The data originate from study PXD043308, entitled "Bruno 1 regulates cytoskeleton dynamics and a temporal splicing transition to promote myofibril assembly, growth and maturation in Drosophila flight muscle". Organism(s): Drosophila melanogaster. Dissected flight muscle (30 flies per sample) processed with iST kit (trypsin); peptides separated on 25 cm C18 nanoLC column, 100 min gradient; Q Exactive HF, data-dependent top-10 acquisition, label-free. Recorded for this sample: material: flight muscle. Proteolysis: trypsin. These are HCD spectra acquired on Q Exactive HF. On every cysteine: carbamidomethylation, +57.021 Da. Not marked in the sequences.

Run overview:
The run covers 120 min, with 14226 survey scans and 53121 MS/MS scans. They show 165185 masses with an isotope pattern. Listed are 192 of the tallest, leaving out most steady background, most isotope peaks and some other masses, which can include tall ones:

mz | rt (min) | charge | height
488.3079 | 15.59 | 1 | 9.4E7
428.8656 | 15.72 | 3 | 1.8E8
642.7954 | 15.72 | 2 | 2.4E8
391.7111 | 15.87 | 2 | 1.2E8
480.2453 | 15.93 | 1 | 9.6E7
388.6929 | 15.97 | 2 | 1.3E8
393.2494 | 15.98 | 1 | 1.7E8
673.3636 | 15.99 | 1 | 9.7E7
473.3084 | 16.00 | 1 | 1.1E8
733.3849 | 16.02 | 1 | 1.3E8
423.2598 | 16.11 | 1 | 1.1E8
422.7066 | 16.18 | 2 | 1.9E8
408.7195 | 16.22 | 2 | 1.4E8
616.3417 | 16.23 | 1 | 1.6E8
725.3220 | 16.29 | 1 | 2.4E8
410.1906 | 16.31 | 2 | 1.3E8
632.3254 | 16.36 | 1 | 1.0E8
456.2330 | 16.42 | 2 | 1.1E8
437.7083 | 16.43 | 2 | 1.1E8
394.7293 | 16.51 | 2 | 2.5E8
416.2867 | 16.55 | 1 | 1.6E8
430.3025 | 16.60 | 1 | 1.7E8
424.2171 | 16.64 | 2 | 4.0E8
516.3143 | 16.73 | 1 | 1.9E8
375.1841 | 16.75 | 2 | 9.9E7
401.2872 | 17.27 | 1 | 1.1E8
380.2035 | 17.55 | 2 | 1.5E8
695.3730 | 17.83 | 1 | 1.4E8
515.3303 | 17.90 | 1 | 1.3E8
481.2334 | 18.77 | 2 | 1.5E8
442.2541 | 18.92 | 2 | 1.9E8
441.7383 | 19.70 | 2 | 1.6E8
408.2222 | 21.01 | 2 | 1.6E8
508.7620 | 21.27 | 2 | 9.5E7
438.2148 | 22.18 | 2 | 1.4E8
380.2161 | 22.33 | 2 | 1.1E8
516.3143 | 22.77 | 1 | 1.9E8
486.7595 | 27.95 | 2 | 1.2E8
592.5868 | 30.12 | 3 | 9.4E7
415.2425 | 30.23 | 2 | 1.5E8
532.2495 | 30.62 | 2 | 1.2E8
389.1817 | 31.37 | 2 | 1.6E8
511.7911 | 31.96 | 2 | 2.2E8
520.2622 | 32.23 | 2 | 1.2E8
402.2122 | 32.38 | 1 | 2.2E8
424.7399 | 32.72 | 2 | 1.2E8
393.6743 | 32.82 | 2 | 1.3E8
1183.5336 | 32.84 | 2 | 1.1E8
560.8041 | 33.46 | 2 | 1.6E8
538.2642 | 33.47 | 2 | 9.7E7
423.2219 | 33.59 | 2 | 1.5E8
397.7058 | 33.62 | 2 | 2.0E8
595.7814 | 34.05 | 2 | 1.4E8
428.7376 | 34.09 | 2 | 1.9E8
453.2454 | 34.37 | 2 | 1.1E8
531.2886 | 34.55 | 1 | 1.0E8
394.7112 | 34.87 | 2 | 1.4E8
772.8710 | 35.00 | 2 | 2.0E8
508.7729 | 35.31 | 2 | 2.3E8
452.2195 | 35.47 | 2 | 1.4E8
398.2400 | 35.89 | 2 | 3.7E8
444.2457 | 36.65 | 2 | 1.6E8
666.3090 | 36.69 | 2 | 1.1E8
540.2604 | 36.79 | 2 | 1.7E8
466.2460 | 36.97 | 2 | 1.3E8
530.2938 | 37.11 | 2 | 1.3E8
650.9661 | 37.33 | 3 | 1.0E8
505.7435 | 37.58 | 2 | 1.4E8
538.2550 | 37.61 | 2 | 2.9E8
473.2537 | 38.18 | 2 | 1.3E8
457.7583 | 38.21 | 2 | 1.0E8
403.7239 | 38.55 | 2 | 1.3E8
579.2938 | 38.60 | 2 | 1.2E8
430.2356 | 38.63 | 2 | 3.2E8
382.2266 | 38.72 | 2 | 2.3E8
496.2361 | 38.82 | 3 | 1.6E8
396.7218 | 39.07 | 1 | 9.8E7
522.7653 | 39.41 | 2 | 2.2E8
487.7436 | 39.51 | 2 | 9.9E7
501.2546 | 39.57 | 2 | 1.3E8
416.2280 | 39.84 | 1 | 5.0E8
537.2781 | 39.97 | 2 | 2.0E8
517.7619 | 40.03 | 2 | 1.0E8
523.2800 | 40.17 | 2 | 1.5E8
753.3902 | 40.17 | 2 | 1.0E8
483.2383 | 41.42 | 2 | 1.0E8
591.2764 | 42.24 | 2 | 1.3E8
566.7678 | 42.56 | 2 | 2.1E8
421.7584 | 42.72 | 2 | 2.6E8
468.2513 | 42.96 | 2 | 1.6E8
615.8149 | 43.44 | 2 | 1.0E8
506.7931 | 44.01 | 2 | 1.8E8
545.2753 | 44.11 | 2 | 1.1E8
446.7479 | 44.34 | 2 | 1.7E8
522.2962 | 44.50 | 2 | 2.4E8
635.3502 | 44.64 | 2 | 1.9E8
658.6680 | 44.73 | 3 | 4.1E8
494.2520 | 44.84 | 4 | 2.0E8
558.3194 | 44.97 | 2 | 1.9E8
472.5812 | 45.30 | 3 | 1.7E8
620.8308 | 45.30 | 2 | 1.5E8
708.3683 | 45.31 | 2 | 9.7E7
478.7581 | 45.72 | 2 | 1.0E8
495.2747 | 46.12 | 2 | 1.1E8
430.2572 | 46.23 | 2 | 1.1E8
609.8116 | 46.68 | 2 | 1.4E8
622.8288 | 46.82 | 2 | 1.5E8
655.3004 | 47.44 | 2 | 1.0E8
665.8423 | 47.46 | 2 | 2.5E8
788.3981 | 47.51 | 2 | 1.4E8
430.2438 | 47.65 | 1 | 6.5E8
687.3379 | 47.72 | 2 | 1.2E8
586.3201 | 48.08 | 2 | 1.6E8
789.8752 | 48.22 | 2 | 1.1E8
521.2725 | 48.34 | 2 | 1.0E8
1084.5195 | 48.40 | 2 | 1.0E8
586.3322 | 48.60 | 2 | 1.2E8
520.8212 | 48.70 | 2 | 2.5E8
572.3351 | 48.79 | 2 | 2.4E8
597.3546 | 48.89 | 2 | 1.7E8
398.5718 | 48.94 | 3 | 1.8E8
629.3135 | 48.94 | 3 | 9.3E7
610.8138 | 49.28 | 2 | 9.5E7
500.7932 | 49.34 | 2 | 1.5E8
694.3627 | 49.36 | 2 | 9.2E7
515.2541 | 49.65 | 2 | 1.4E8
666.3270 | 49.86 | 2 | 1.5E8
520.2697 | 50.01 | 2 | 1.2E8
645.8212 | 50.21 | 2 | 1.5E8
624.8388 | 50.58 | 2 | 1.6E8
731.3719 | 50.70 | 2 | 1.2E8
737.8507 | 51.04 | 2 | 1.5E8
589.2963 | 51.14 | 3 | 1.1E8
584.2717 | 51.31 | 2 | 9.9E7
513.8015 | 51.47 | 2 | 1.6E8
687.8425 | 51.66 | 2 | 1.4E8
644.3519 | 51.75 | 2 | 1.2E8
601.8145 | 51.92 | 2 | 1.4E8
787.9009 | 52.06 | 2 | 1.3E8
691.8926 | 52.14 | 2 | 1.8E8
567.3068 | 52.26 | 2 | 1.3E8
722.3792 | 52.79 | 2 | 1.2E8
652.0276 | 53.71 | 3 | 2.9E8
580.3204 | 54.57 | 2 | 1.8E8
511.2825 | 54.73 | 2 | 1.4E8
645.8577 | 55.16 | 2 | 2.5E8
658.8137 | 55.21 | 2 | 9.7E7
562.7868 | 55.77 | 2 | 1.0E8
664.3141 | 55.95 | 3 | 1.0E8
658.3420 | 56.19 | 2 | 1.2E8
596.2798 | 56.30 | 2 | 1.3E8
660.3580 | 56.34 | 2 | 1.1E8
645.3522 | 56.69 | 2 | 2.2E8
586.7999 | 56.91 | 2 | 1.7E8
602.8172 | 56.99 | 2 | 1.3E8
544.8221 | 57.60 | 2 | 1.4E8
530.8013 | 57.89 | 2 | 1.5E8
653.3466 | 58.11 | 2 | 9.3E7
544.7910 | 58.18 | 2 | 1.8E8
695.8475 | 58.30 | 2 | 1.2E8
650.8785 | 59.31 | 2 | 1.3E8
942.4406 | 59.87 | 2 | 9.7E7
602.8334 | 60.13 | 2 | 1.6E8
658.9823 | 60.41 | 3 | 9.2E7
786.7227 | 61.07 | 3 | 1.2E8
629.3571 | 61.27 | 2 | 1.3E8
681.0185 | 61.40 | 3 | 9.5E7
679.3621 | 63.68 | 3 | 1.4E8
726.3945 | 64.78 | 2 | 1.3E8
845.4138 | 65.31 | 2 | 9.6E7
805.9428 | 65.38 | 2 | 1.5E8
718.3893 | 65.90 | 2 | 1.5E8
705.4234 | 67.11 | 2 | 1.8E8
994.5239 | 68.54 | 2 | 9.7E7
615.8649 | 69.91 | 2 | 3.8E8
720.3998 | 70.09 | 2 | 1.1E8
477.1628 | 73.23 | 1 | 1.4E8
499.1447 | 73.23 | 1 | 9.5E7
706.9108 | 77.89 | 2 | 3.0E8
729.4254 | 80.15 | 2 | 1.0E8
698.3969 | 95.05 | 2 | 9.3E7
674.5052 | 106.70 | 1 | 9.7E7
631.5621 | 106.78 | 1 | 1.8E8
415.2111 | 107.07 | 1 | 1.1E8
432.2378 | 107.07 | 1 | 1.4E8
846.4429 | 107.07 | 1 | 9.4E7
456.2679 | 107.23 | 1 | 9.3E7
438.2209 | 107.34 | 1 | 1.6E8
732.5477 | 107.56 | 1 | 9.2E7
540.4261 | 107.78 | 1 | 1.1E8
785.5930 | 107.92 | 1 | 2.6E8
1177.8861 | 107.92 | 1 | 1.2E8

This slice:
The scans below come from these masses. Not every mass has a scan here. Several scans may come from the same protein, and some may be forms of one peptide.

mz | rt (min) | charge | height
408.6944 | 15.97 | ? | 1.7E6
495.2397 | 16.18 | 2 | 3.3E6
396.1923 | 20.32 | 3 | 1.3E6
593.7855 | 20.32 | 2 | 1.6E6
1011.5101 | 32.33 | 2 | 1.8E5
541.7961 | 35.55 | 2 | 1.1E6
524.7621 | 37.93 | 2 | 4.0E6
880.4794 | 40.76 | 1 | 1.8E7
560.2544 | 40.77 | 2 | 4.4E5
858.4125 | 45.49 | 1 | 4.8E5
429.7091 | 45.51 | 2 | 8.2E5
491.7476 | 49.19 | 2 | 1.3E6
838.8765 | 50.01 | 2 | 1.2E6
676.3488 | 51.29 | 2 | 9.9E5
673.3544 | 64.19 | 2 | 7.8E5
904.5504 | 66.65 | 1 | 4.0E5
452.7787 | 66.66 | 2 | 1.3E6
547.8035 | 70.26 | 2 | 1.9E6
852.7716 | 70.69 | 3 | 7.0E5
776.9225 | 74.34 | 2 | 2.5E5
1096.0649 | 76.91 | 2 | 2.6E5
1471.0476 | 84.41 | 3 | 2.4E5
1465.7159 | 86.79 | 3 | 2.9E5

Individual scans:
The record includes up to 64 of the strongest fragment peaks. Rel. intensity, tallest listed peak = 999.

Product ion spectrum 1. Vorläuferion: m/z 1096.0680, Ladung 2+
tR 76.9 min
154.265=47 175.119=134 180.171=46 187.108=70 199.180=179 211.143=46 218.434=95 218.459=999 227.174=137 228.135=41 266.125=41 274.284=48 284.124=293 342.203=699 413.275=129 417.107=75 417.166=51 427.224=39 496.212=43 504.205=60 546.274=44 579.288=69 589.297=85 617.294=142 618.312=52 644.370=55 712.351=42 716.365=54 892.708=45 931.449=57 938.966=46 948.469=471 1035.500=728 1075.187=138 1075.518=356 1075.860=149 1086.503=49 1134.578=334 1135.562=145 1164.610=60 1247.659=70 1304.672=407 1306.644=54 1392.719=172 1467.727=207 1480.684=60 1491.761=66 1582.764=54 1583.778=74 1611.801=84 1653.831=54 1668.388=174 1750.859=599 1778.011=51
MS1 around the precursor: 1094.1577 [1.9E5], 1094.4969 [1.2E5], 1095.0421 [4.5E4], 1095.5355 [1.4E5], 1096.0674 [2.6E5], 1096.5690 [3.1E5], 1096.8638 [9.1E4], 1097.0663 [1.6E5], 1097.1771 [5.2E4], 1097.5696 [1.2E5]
Ions assigned: 175.119: y1, 187.108: int(VS), 199.180: a2, 227.174: b2, 284.124: int(PAD), 342.203: b3, 546.274: y4, 617.294: int(PADYGL), 931.449: y8-NH3, 948.469: y8, 1035.500: y9, 1134.578: y10, 1247.659: y11, 1304.672: y12, 1467.727: y13, 1582.764: y14, 1583.778: y14 iso1, 1750.859: y16
Candidate peptides: {"LLDVPADYGLVSPSAFWGQR": "99%"}
From: Ensconsin, isoform F (ens, A8JNK1)

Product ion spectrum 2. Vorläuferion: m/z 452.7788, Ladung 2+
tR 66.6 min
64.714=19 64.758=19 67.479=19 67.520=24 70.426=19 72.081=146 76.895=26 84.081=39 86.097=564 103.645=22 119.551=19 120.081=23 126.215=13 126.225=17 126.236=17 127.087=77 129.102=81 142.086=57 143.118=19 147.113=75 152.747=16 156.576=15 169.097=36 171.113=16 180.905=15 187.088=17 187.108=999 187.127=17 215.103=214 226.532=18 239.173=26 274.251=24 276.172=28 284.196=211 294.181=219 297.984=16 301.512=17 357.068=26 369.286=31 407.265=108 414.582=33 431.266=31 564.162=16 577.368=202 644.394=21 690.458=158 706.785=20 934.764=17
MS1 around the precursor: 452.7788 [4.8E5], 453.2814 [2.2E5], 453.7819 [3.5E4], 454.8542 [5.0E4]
Ions assigned: 72.081: V immonium, 84.081: K-NH3 immonium, 86.097: L/I immonium, 120.081: F immonium, 129.102: y1-H2O, 143.118: int(IG-CO), 147.113: y1, 171.113: int(IG), 187.108: a2, 215.103: b2, 276.172: y2-H2O, 284.196: int(IGI), 294.181: y2, 407.265: y3, 431.266: int(GIIF), 577.368: y5, 690.458: y6
Candidate peptides: {"DVIGIIFK": "99%"}
From: LD39232p2 (Dmel\CG43346, M9NEW0)

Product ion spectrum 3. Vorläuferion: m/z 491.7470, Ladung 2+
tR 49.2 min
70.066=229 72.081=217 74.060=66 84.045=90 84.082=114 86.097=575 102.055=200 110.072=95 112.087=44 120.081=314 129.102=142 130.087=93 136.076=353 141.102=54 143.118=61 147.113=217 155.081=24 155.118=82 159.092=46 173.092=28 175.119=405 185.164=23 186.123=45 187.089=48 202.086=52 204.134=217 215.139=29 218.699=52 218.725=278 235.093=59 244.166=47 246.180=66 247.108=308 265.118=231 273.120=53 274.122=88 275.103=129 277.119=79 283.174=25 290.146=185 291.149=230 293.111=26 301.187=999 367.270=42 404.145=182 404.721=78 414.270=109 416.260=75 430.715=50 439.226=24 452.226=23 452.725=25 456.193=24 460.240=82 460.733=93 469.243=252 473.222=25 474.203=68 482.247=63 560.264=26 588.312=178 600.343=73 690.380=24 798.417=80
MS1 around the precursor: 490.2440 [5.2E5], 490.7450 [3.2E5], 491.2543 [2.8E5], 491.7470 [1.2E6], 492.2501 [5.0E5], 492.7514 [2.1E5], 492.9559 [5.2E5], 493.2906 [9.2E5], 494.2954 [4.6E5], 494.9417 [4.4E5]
Ions assigned: 70.066: P immonium, 84.045: E-H2O immonium, 84.082: K-NH3 immonium, 86.097: L/I immonium, 102.055: a1, 120.081: F immonium, 129.102: y1-H2O, 130.087: y1-NH3, 136.076: Y immonium, 147.113: y1, 155.081: int(PG), 186.123: y2-H2O, 204.134: y2, 265.118: a2, 275.103: b2-H2O, 277.119: int(EF), 283.174: y3-H2O, 293.111: b2, 301.187: y3, 404.145: b3-H2O, 414.270: y4, 690.380: y6
Candidate peptides: {"EYEFIPGK": "99%"}
From: LD39232p2 (Dmel\CG43346, M9NEW0)

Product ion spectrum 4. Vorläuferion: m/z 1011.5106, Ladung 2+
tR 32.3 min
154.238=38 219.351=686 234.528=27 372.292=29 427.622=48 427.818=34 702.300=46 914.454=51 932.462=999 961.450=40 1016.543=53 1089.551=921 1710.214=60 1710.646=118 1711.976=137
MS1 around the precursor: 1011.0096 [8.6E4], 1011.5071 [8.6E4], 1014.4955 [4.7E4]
Ions assigned: none made
Candidate peptides: unassigned

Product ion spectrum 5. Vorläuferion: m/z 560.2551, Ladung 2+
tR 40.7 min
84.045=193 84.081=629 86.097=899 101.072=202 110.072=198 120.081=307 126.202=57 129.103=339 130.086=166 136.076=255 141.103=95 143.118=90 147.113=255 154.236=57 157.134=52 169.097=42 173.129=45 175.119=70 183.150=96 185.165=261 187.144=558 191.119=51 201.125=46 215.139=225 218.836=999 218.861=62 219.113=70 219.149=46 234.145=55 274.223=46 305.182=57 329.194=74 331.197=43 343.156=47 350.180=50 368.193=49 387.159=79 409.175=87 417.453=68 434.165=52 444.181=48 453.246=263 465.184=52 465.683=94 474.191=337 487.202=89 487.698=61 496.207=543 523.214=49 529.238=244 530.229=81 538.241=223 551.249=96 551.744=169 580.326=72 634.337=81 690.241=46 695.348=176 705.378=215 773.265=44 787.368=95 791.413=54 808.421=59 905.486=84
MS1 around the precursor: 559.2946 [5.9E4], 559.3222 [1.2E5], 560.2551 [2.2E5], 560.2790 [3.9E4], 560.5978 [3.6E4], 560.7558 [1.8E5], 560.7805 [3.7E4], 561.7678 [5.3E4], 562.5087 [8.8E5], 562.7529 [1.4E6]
Ions assigned: none made
Candidate peptides: no peptide assigned

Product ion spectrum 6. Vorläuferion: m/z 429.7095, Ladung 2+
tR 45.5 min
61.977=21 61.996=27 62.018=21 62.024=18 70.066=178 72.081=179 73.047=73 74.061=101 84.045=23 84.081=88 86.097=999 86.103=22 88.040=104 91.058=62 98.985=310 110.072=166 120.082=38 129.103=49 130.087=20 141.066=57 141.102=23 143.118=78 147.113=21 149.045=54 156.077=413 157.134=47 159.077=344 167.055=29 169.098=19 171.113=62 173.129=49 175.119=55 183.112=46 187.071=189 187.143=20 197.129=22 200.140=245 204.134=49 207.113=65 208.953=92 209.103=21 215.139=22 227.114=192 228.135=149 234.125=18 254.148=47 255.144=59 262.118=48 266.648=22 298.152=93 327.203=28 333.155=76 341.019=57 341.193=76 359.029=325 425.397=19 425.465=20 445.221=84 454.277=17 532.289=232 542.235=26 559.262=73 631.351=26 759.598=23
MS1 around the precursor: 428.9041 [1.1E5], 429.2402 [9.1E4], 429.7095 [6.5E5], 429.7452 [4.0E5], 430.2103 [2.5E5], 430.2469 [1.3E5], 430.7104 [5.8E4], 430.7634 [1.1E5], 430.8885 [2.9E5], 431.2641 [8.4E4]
Ions assigned: 86.097: L/I immonium, 88.040: a1, 110.072: H immonium, 120.082: F immonium, 156.077: y1, 159.077: a2, 187.071: b2, 200.140: int(LN-CO), 209.103: y2-H2O, 227.114: y2, 228.135: int(LN), 234.125: int(NF-CO), 262.118: int(NF), 298.152: y3, 333.155: int(NFA), 445.221: y4, 542.235: y5-NH3, 559.262: y5
Candidate peptides: {"DALNFAAH": "99%"}
From: Small ribosomal subunit protein uS2m (mRpS2, Q8MSS7)

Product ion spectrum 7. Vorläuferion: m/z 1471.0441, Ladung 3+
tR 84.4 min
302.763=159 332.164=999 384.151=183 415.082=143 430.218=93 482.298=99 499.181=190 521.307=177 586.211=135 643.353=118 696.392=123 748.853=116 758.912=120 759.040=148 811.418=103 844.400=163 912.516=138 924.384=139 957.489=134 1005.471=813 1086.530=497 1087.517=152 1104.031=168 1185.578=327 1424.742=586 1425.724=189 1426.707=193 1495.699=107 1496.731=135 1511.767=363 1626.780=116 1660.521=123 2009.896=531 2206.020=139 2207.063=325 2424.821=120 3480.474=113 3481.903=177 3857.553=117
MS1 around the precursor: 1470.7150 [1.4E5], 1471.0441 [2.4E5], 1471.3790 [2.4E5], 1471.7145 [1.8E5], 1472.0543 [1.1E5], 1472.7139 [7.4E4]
Ions assigned: 332.164: b3, 384.151: int(PGND), 482.298: int(PTIGI), 499.181: int(PGNDD), 521.307: y4, 586.211: int(PGNDDS), 643.353: b6, 844.400: y6, 912.516: b9, 957.489: y7, 1005.471: y18(2+), 1086.530: y8, 1185.578: y9, 1424.742: y12, 1511.767: y13, 1626.780: y14, 2009.896: y18, 2206.020: y20
Candidate peptides: {"M[Oxidation]AIPTIGIVDSNCNPNLITYPVPGNDDSPAAVELYCNLFK picked at isotope +2": "50%", "M[Oxidation]AIPTIGIVDSNCNPN[Deamidated]LITYPVPGNDDSPAAVELYCNLFK picked at isotope +1": "15%", "M[Oxidation]AIPTIGIVDSNCN[Deamidated]PNLITYPVPGNDDSPAAVELYCNLFK picked at isotope +1": "15%", "M[Oxidation]AIPTIGIVDSN[Deamidated]CNPNLITYPVPGNDDSPAAVELYCNLFK picked at isotope +1": "10%"}
Deamidation and a 13C precursor both add about 1 Da.
From: Small ribosomal subunit protein uS2m (mRpS2, Q8MSS7)

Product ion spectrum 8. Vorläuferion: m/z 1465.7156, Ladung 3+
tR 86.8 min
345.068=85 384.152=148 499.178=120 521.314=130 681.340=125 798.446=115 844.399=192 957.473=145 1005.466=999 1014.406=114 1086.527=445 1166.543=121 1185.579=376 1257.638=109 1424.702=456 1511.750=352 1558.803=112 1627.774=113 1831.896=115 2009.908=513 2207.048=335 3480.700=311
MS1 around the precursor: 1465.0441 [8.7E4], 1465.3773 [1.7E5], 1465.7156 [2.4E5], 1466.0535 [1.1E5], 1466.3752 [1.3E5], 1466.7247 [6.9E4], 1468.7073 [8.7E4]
Ions assigned: 384.152: int(PGND), 499.178: int(PGNDD), 521.314: y4, 681.340: y5, 844.399: y6, 957.473: y7, 1005.466: y18(2+), 1086.527: y8, 1185.579: y9, 1424.702: y12, 1511.750: y13, 2009.908: y18
Candidate peptides: {"MAIPTIGIVDSNCNPNLITYPVPGNDDSPAAVELYCNLFK picked at isotope +2": "50%", "anything else": "50%"}
From: Small ribosomal subunit protein uS2m (mRpS2, Q8MSS7), if the peptide is right

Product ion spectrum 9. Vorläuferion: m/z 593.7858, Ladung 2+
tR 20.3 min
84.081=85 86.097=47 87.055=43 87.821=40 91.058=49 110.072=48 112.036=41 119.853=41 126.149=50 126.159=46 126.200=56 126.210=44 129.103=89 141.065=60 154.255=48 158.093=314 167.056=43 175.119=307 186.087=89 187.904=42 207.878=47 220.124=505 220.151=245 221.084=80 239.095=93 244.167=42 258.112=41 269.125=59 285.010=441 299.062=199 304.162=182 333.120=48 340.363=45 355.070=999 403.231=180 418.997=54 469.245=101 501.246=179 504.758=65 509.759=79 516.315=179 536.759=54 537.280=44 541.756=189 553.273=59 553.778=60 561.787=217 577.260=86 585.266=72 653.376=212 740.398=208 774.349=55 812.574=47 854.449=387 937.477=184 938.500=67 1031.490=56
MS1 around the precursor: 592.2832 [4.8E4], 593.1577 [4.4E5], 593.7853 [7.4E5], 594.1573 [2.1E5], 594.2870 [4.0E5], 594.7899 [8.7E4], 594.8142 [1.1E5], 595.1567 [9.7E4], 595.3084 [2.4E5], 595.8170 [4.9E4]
Ions assigned: 86.097: L/I immonium, 87.055: a1, 110.072: H immonium, 158.093: a2, 175.119: y1, 186.087: b2, 269.125: b3-CH4SO, 304.162: y2, 333.120: b3, 403.231: y3, 469.245: y8-CH4SO(2+), 501.246: y8(2+), 516.315: y4, 536.759: y9(2+), 561.787: prec-CH4SO(2+), 585.266: prec-NH3(2+), 653.376: y5, 740.398: y6, 854.449: y7
Candidate peptides: {"NAM[Oxidation]NSHLVER": "99%"}
From: Small ribosomal subunit protein uS2m (mRpS2, Q8MSS7)

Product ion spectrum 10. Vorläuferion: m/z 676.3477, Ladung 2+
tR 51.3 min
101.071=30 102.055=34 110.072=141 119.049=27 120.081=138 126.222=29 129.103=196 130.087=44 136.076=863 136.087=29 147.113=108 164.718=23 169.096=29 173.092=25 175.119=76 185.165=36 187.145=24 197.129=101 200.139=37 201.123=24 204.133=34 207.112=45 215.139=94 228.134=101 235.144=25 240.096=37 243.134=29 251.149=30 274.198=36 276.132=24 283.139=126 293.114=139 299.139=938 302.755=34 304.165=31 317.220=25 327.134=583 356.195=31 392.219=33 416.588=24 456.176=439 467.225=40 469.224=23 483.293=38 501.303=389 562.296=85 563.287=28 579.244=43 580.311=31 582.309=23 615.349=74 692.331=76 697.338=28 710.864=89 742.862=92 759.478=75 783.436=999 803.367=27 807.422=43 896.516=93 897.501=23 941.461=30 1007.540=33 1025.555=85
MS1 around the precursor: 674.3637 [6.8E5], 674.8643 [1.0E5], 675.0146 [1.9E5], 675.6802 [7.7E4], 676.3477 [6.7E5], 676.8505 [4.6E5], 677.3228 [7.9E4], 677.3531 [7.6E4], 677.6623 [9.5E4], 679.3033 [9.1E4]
Ions assigned: 102.055: E immonium, 129.103: y1-H2O, 130.087: y1-NH3, 136.076: Y immonium, 147.113: y1, 169.096: int(PA), 201.123: int(SI), 204.133: y2, 215.139: int(EI-CO), 243.134: int(EI), 283.139: int(PAN), 293.114: int(YE), 299.139: a2, 317.220: y3, 327.134: b2, 392.219: y8(2+), 456.176: b3, 467.225: int(PANPS), 483.293: y5-H2O, 501.303: y5, 580.311: int(PANPSI), 615.349: y6, 783.436: y8, 896.516: y9, 1007.540: y10-H2O, 1025.555: y10
Candidate peptides: {"YYEIPANPSIGK": "99%"}
From: LD39232p2 (Dmel\CG43346, M9NEW0)

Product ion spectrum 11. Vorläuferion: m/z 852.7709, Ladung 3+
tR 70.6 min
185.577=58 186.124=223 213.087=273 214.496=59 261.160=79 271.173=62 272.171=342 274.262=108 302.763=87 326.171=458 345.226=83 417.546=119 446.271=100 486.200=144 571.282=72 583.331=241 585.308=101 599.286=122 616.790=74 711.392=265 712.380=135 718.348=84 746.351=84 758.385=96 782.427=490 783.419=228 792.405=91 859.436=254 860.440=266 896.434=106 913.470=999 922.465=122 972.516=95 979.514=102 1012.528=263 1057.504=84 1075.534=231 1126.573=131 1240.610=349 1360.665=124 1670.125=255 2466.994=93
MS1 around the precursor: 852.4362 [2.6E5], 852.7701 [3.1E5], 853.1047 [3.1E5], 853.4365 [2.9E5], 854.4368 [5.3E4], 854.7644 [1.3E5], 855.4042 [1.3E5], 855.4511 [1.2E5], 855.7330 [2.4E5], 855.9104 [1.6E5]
Ions assigned: 213.087: int(PD), 261.160: int(IF), 326.171: b3, 345.226: y3, 446.271: y4, 486.200: int(PDLC), 583.331: y5, 599.286: b5, 711.392: y6, 712.380: b6, 746.351: int(PDLCIF), 782.427: y7, 792.405: y14(2+), 859.436: b7, 860.440: b7 iso1, 896.434: y8-NH3, 913.470: y8, 922.465: y16(2+), 972.516: b8, 1012.528: y9, 1126.573: y10, 1240.610: y11
Candidate peptides: {"LPDLCIFLNTQNNVMAQHTAVR picked at isotope +1": "98%"}
From: Small ribosomal subunit protein uS2m (mRpS2, Q8MSS7)

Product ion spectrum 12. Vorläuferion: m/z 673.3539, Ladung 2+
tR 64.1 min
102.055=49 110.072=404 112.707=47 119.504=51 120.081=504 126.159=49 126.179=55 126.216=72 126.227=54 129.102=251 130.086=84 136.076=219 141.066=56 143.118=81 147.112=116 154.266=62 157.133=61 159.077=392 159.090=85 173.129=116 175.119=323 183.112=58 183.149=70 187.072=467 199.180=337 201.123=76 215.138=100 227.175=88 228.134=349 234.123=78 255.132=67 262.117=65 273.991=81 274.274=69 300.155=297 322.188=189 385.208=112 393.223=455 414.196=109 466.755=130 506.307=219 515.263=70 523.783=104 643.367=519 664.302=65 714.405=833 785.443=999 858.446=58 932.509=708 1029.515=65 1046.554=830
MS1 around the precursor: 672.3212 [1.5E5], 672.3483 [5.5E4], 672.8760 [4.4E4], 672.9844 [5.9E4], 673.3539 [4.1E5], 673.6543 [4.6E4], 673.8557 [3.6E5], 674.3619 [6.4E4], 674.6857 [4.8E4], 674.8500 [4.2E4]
Relative to scan 6, this peptide measures about 487.29 Da heavier. Shared peaks include scan 6's b2. Moved by the same mass: scan 6's y1 to 643.367 (y5 here), y2 to 714.405 (y6 here), y3 to 785.443 (y7 here), y4 to 932.509 (y8 here), y5 to 1046.554 (y9 here).
Ions assigned: 110.072: H immonium, 120.081: F immonium, 159.077: a2, 175.119: y1, 187.072: b2, 228.134: int(LN), 234.123: int(NF-CO), 262.117: int(NF), 300.155: b3, 322.188: y2, 393.223: y3, 414.196: b4, 466.755: y8(2+), 506.307: y4, 515.263: y9-NH3(2+), 523.783: y9(2+), 643.367: y5, 714.405: y6, 785.443: y7, 932.509: y8, 1029.515: y9-NH3, 1046.554: y9
Candidate peptides: {"DALNFAAHIAFR": "99%"}
From: Small ribosomal subunit protein uS2m (mRpS2, Q8MSS7)

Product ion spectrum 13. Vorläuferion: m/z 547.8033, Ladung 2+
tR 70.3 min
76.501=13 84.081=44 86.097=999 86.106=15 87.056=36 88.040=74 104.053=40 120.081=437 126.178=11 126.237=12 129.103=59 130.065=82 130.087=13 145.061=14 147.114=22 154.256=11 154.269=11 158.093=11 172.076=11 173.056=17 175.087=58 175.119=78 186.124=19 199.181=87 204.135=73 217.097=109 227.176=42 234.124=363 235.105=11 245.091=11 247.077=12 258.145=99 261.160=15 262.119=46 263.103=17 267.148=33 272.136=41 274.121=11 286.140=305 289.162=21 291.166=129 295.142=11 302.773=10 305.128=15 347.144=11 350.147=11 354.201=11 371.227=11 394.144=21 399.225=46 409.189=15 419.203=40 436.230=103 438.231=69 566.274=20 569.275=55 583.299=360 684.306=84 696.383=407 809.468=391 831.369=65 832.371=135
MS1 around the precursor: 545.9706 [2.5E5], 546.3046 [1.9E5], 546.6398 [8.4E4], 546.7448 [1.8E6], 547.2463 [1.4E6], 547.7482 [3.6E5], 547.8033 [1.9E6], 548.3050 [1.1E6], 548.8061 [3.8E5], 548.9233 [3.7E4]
Ions assigned: 86.097: L/I immonium, 87.056: N immonium, 88.040: a1, 120.081: F immonium, 145.061: a2, 158.093: y1-NH3, 173.056: b2, 175.119: y1, 199.181: int(II-CO), 227.176: int(II), 258.145: a3, 261.160: int(LF), 267.148: int(FF-CO), 272.136: y2-NH3, 286.140: b3, 289.162: y2, 295.142: int(FF), 371.227: a4, 399.225: b4, 419.203: y3-NH3, 436.230: y3, 566.274: y4-NH3, 583.299: y4, 696.383: y5, 809.468: y6
Candidate peptides: {"DGIILFFNR": "99%"}
From: Small ribosomal subunit protein uS2m (mRpS2, Q8MSS7)
Probable second peptide in the scan: NFFDMFSGK, 2+, precursor 546.74. Ions: 147.114: y1, 204.135: y2, 262.119: b2, 291.166: y3, 409.189: b3, 438.231: y4, 569.275: y5, 684.306: y6, 831.369: y7

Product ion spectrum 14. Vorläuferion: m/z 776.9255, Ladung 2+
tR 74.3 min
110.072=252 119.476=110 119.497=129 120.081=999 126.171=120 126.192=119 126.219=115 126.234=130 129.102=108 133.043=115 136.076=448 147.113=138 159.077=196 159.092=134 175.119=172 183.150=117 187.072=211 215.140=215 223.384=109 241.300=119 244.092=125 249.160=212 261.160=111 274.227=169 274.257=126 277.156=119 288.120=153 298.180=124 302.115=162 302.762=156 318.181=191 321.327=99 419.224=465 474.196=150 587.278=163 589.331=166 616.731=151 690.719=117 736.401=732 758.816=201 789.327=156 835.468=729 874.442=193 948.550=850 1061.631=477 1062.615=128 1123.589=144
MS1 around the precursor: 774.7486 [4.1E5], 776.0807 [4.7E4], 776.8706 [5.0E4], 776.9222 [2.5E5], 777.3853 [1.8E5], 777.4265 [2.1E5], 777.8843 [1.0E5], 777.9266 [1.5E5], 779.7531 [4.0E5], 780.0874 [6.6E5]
Ions assigned: 120.081: F immonium, 129.102: y1-H2O, 147.113: y1, 159.077: b2, 187.072: int(GE), 244.092: int(GEG), 261.160: int(FL), 288.120: b3, 318.181: int(GFL), 419.224: y4, 474.196: b5-H2O, 587.278: b6-H2O, 589.331: y6, 736.401: y7, 835.468: y8, 948.550: y9, 1061.631: y10
Candidate peptides: {"TGEGFLLVFAVNSAK": "99%"}
From: Ras-like protein 1 (Ras85D, P08646)

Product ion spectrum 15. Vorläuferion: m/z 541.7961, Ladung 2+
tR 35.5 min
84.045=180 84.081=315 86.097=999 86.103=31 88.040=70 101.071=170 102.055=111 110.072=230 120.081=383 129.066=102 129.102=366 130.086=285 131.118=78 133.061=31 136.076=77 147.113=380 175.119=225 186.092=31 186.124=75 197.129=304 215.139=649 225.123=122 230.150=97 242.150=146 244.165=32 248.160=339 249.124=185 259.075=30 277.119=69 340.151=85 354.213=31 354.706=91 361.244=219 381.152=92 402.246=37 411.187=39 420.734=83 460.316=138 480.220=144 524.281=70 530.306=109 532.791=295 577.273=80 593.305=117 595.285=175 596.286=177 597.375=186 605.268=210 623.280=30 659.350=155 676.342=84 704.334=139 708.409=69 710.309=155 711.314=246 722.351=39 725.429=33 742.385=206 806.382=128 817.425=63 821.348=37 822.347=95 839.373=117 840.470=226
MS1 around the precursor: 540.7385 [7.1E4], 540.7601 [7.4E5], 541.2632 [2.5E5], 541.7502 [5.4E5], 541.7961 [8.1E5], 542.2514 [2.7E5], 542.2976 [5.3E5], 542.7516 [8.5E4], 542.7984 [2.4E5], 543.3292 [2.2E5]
Ions assigned: 84.045: E-H2O immonium, 84.081: K-NH3 immonium, 86.097: L/I immonium, 88.040: D immonium, 101.071: Q immonium, 102.055: a1, 110.072: H immonium, 129.102: y1-H2O, 130.086: y1-NH3, 147.113: y1, 215.139: a2, 225.123: b2-H2O, 230.150: y2-H2O, 248.160: y2, 340.151: b3-H2O, 354.213: y6-H2O(2+), 354.706: y6-NH3(2+), 361.244: y3, 381.152: int(DQH), 420.734: y7(2+), 460.316: y4, 480.220: int(DQHV), 532.791: prec-H2O(2+), 595.285: a5, 597.375: y5, 605.268: b5-H2O, 623.280: b5, 704.334: b6-H2O, 708.409: y6-NH3, 722.351: b6, 725.429: y6, 817.425: b7-H2O, 840.470: y7
Candidate peptides: {"EIDQHVLTK": "99%"}
From: Small ribosomal subunit protein eS19B (RpS19b, Q7KS38)
Probable second peptide in the scan: FEM[Oxidation]EQNLR, 2+, precursor 541.75. Ions: 175.119: y1, 277.119: b2, 402.246: y3, 530.306: y4, 659.350: y5, 806.382: y6

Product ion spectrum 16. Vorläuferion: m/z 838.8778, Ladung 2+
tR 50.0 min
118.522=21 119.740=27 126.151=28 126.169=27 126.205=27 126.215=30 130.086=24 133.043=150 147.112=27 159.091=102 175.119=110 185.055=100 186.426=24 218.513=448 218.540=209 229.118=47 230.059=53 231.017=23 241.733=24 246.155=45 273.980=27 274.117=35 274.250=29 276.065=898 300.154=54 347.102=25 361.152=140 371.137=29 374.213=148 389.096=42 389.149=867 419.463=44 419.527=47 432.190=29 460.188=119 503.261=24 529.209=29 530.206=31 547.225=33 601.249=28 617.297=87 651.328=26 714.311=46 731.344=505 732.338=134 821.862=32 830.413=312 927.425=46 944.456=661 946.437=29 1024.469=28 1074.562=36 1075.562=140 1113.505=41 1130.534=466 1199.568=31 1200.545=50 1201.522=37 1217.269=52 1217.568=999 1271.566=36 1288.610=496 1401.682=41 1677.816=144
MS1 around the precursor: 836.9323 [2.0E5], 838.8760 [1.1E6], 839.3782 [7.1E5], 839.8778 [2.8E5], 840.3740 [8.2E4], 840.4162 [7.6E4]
Ions assigned: 133.043: a1, 159.091: W immonium, 175.119: y1, 229.118: int(DL), 246.155: y2, 274.117: int(SW), 276.065: b2, 300.154: int(DLA), 361.152: a3, 371.137: b3-H2O, 374.213: y3, 389.149: b3, 432.190: a4, 460.188: b4, 503.261: y4, 529.209: b5-H2O, 547.225: b5, 617.297: y5, 714.311: y6-NH3, 731.344: y6, 830.413: y7, 927.425: y8-NH3, 944.456: y8, 1113.505: y9-NH3, 1130.534: y9, 1199.568: y10-H2O, 1200.545: y10-NH3, 1217.568: y10, 1271.566: y11-NH3, 1288.610: y11, 1401.682: y12
Candidate peptides: {"CDLASWNVNNEQAR": "99%"}
From: Ras-like protein 1 (Ras85D, P08646)

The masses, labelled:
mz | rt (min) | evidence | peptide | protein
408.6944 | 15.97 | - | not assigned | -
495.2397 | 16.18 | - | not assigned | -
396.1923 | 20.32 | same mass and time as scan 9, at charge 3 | NAM[Oxidation]NSHLVER | mRpS2
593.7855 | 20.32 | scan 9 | NAM[Oxidation]NSHLVER | mRpS2
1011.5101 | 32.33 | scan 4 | not assigned | -
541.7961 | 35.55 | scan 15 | EIDQHVLTK | RpS19b
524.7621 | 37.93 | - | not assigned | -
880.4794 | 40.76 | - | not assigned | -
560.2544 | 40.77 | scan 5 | not assigned | -
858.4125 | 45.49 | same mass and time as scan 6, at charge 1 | DALNFAAH | mRpS2
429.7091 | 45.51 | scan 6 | DALNFAAH | mRpS2
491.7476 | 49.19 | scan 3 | EYEFIPGK | LD39232p2 (M9NEW0)
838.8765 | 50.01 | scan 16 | CDLASWNVNNEQAR | Ras85D
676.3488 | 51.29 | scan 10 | YYEIPANPSIGK | LD39232p2 (M9NEW0)
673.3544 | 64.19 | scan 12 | DALNFAAHIAFR | mRpS2
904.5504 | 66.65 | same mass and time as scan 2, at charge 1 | DVIGIIFK | LD39232p2 (M9NEW0)
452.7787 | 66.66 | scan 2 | DVIGIIFK | LD39232p2 (M9NEW0)
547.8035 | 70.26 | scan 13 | DGIILFFNR | mRpS2
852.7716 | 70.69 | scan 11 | LPDLCIFLNTQNNVMAQHTAVR picked at isotope +1 | mRpS2
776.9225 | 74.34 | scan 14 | TGEGFLLVFAVNSAK | Ras85D
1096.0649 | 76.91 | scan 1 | LLDVPADYGLVSPSAFWGQR | ens
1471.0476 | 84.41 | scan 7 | M[Oxidation]AIPTIGIVDSNCNPNLITYPVPGNDDSPAAVELYCNLFK picked at isotope +2 (uncertain) | mRpS2
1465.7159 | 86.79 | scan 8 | MAIPTIGIVDSNCNPNLITYPVPGNDDSPAAVELYCNLFK picked at isotope +2 (uncertain) | mRpS2, if the peptide is right

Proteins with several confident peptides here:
- Scans 2, 3 and 10: 3 peptides of LD39232p2 (Dmel\CG43346, M9NEW0). These scans cover residues 8-15, 40-51 and 138-145 of its 150 residues.
- Scans 6, 7, 9, 11, 12 and 13: 6 peptides of Small ribosomal subunit protein uS2m (mRpS2, Q8MSS7). These scans cover residues 106-136, 168-189 and 194-233 of its 264 residues. Scan 8 may belong here too.
- Scans 14 and 16: 2 peptides of Ras-like protein 1 (Ras85D, P08646). These scans cover residues 74-88 and 118-131 of its 189 residues.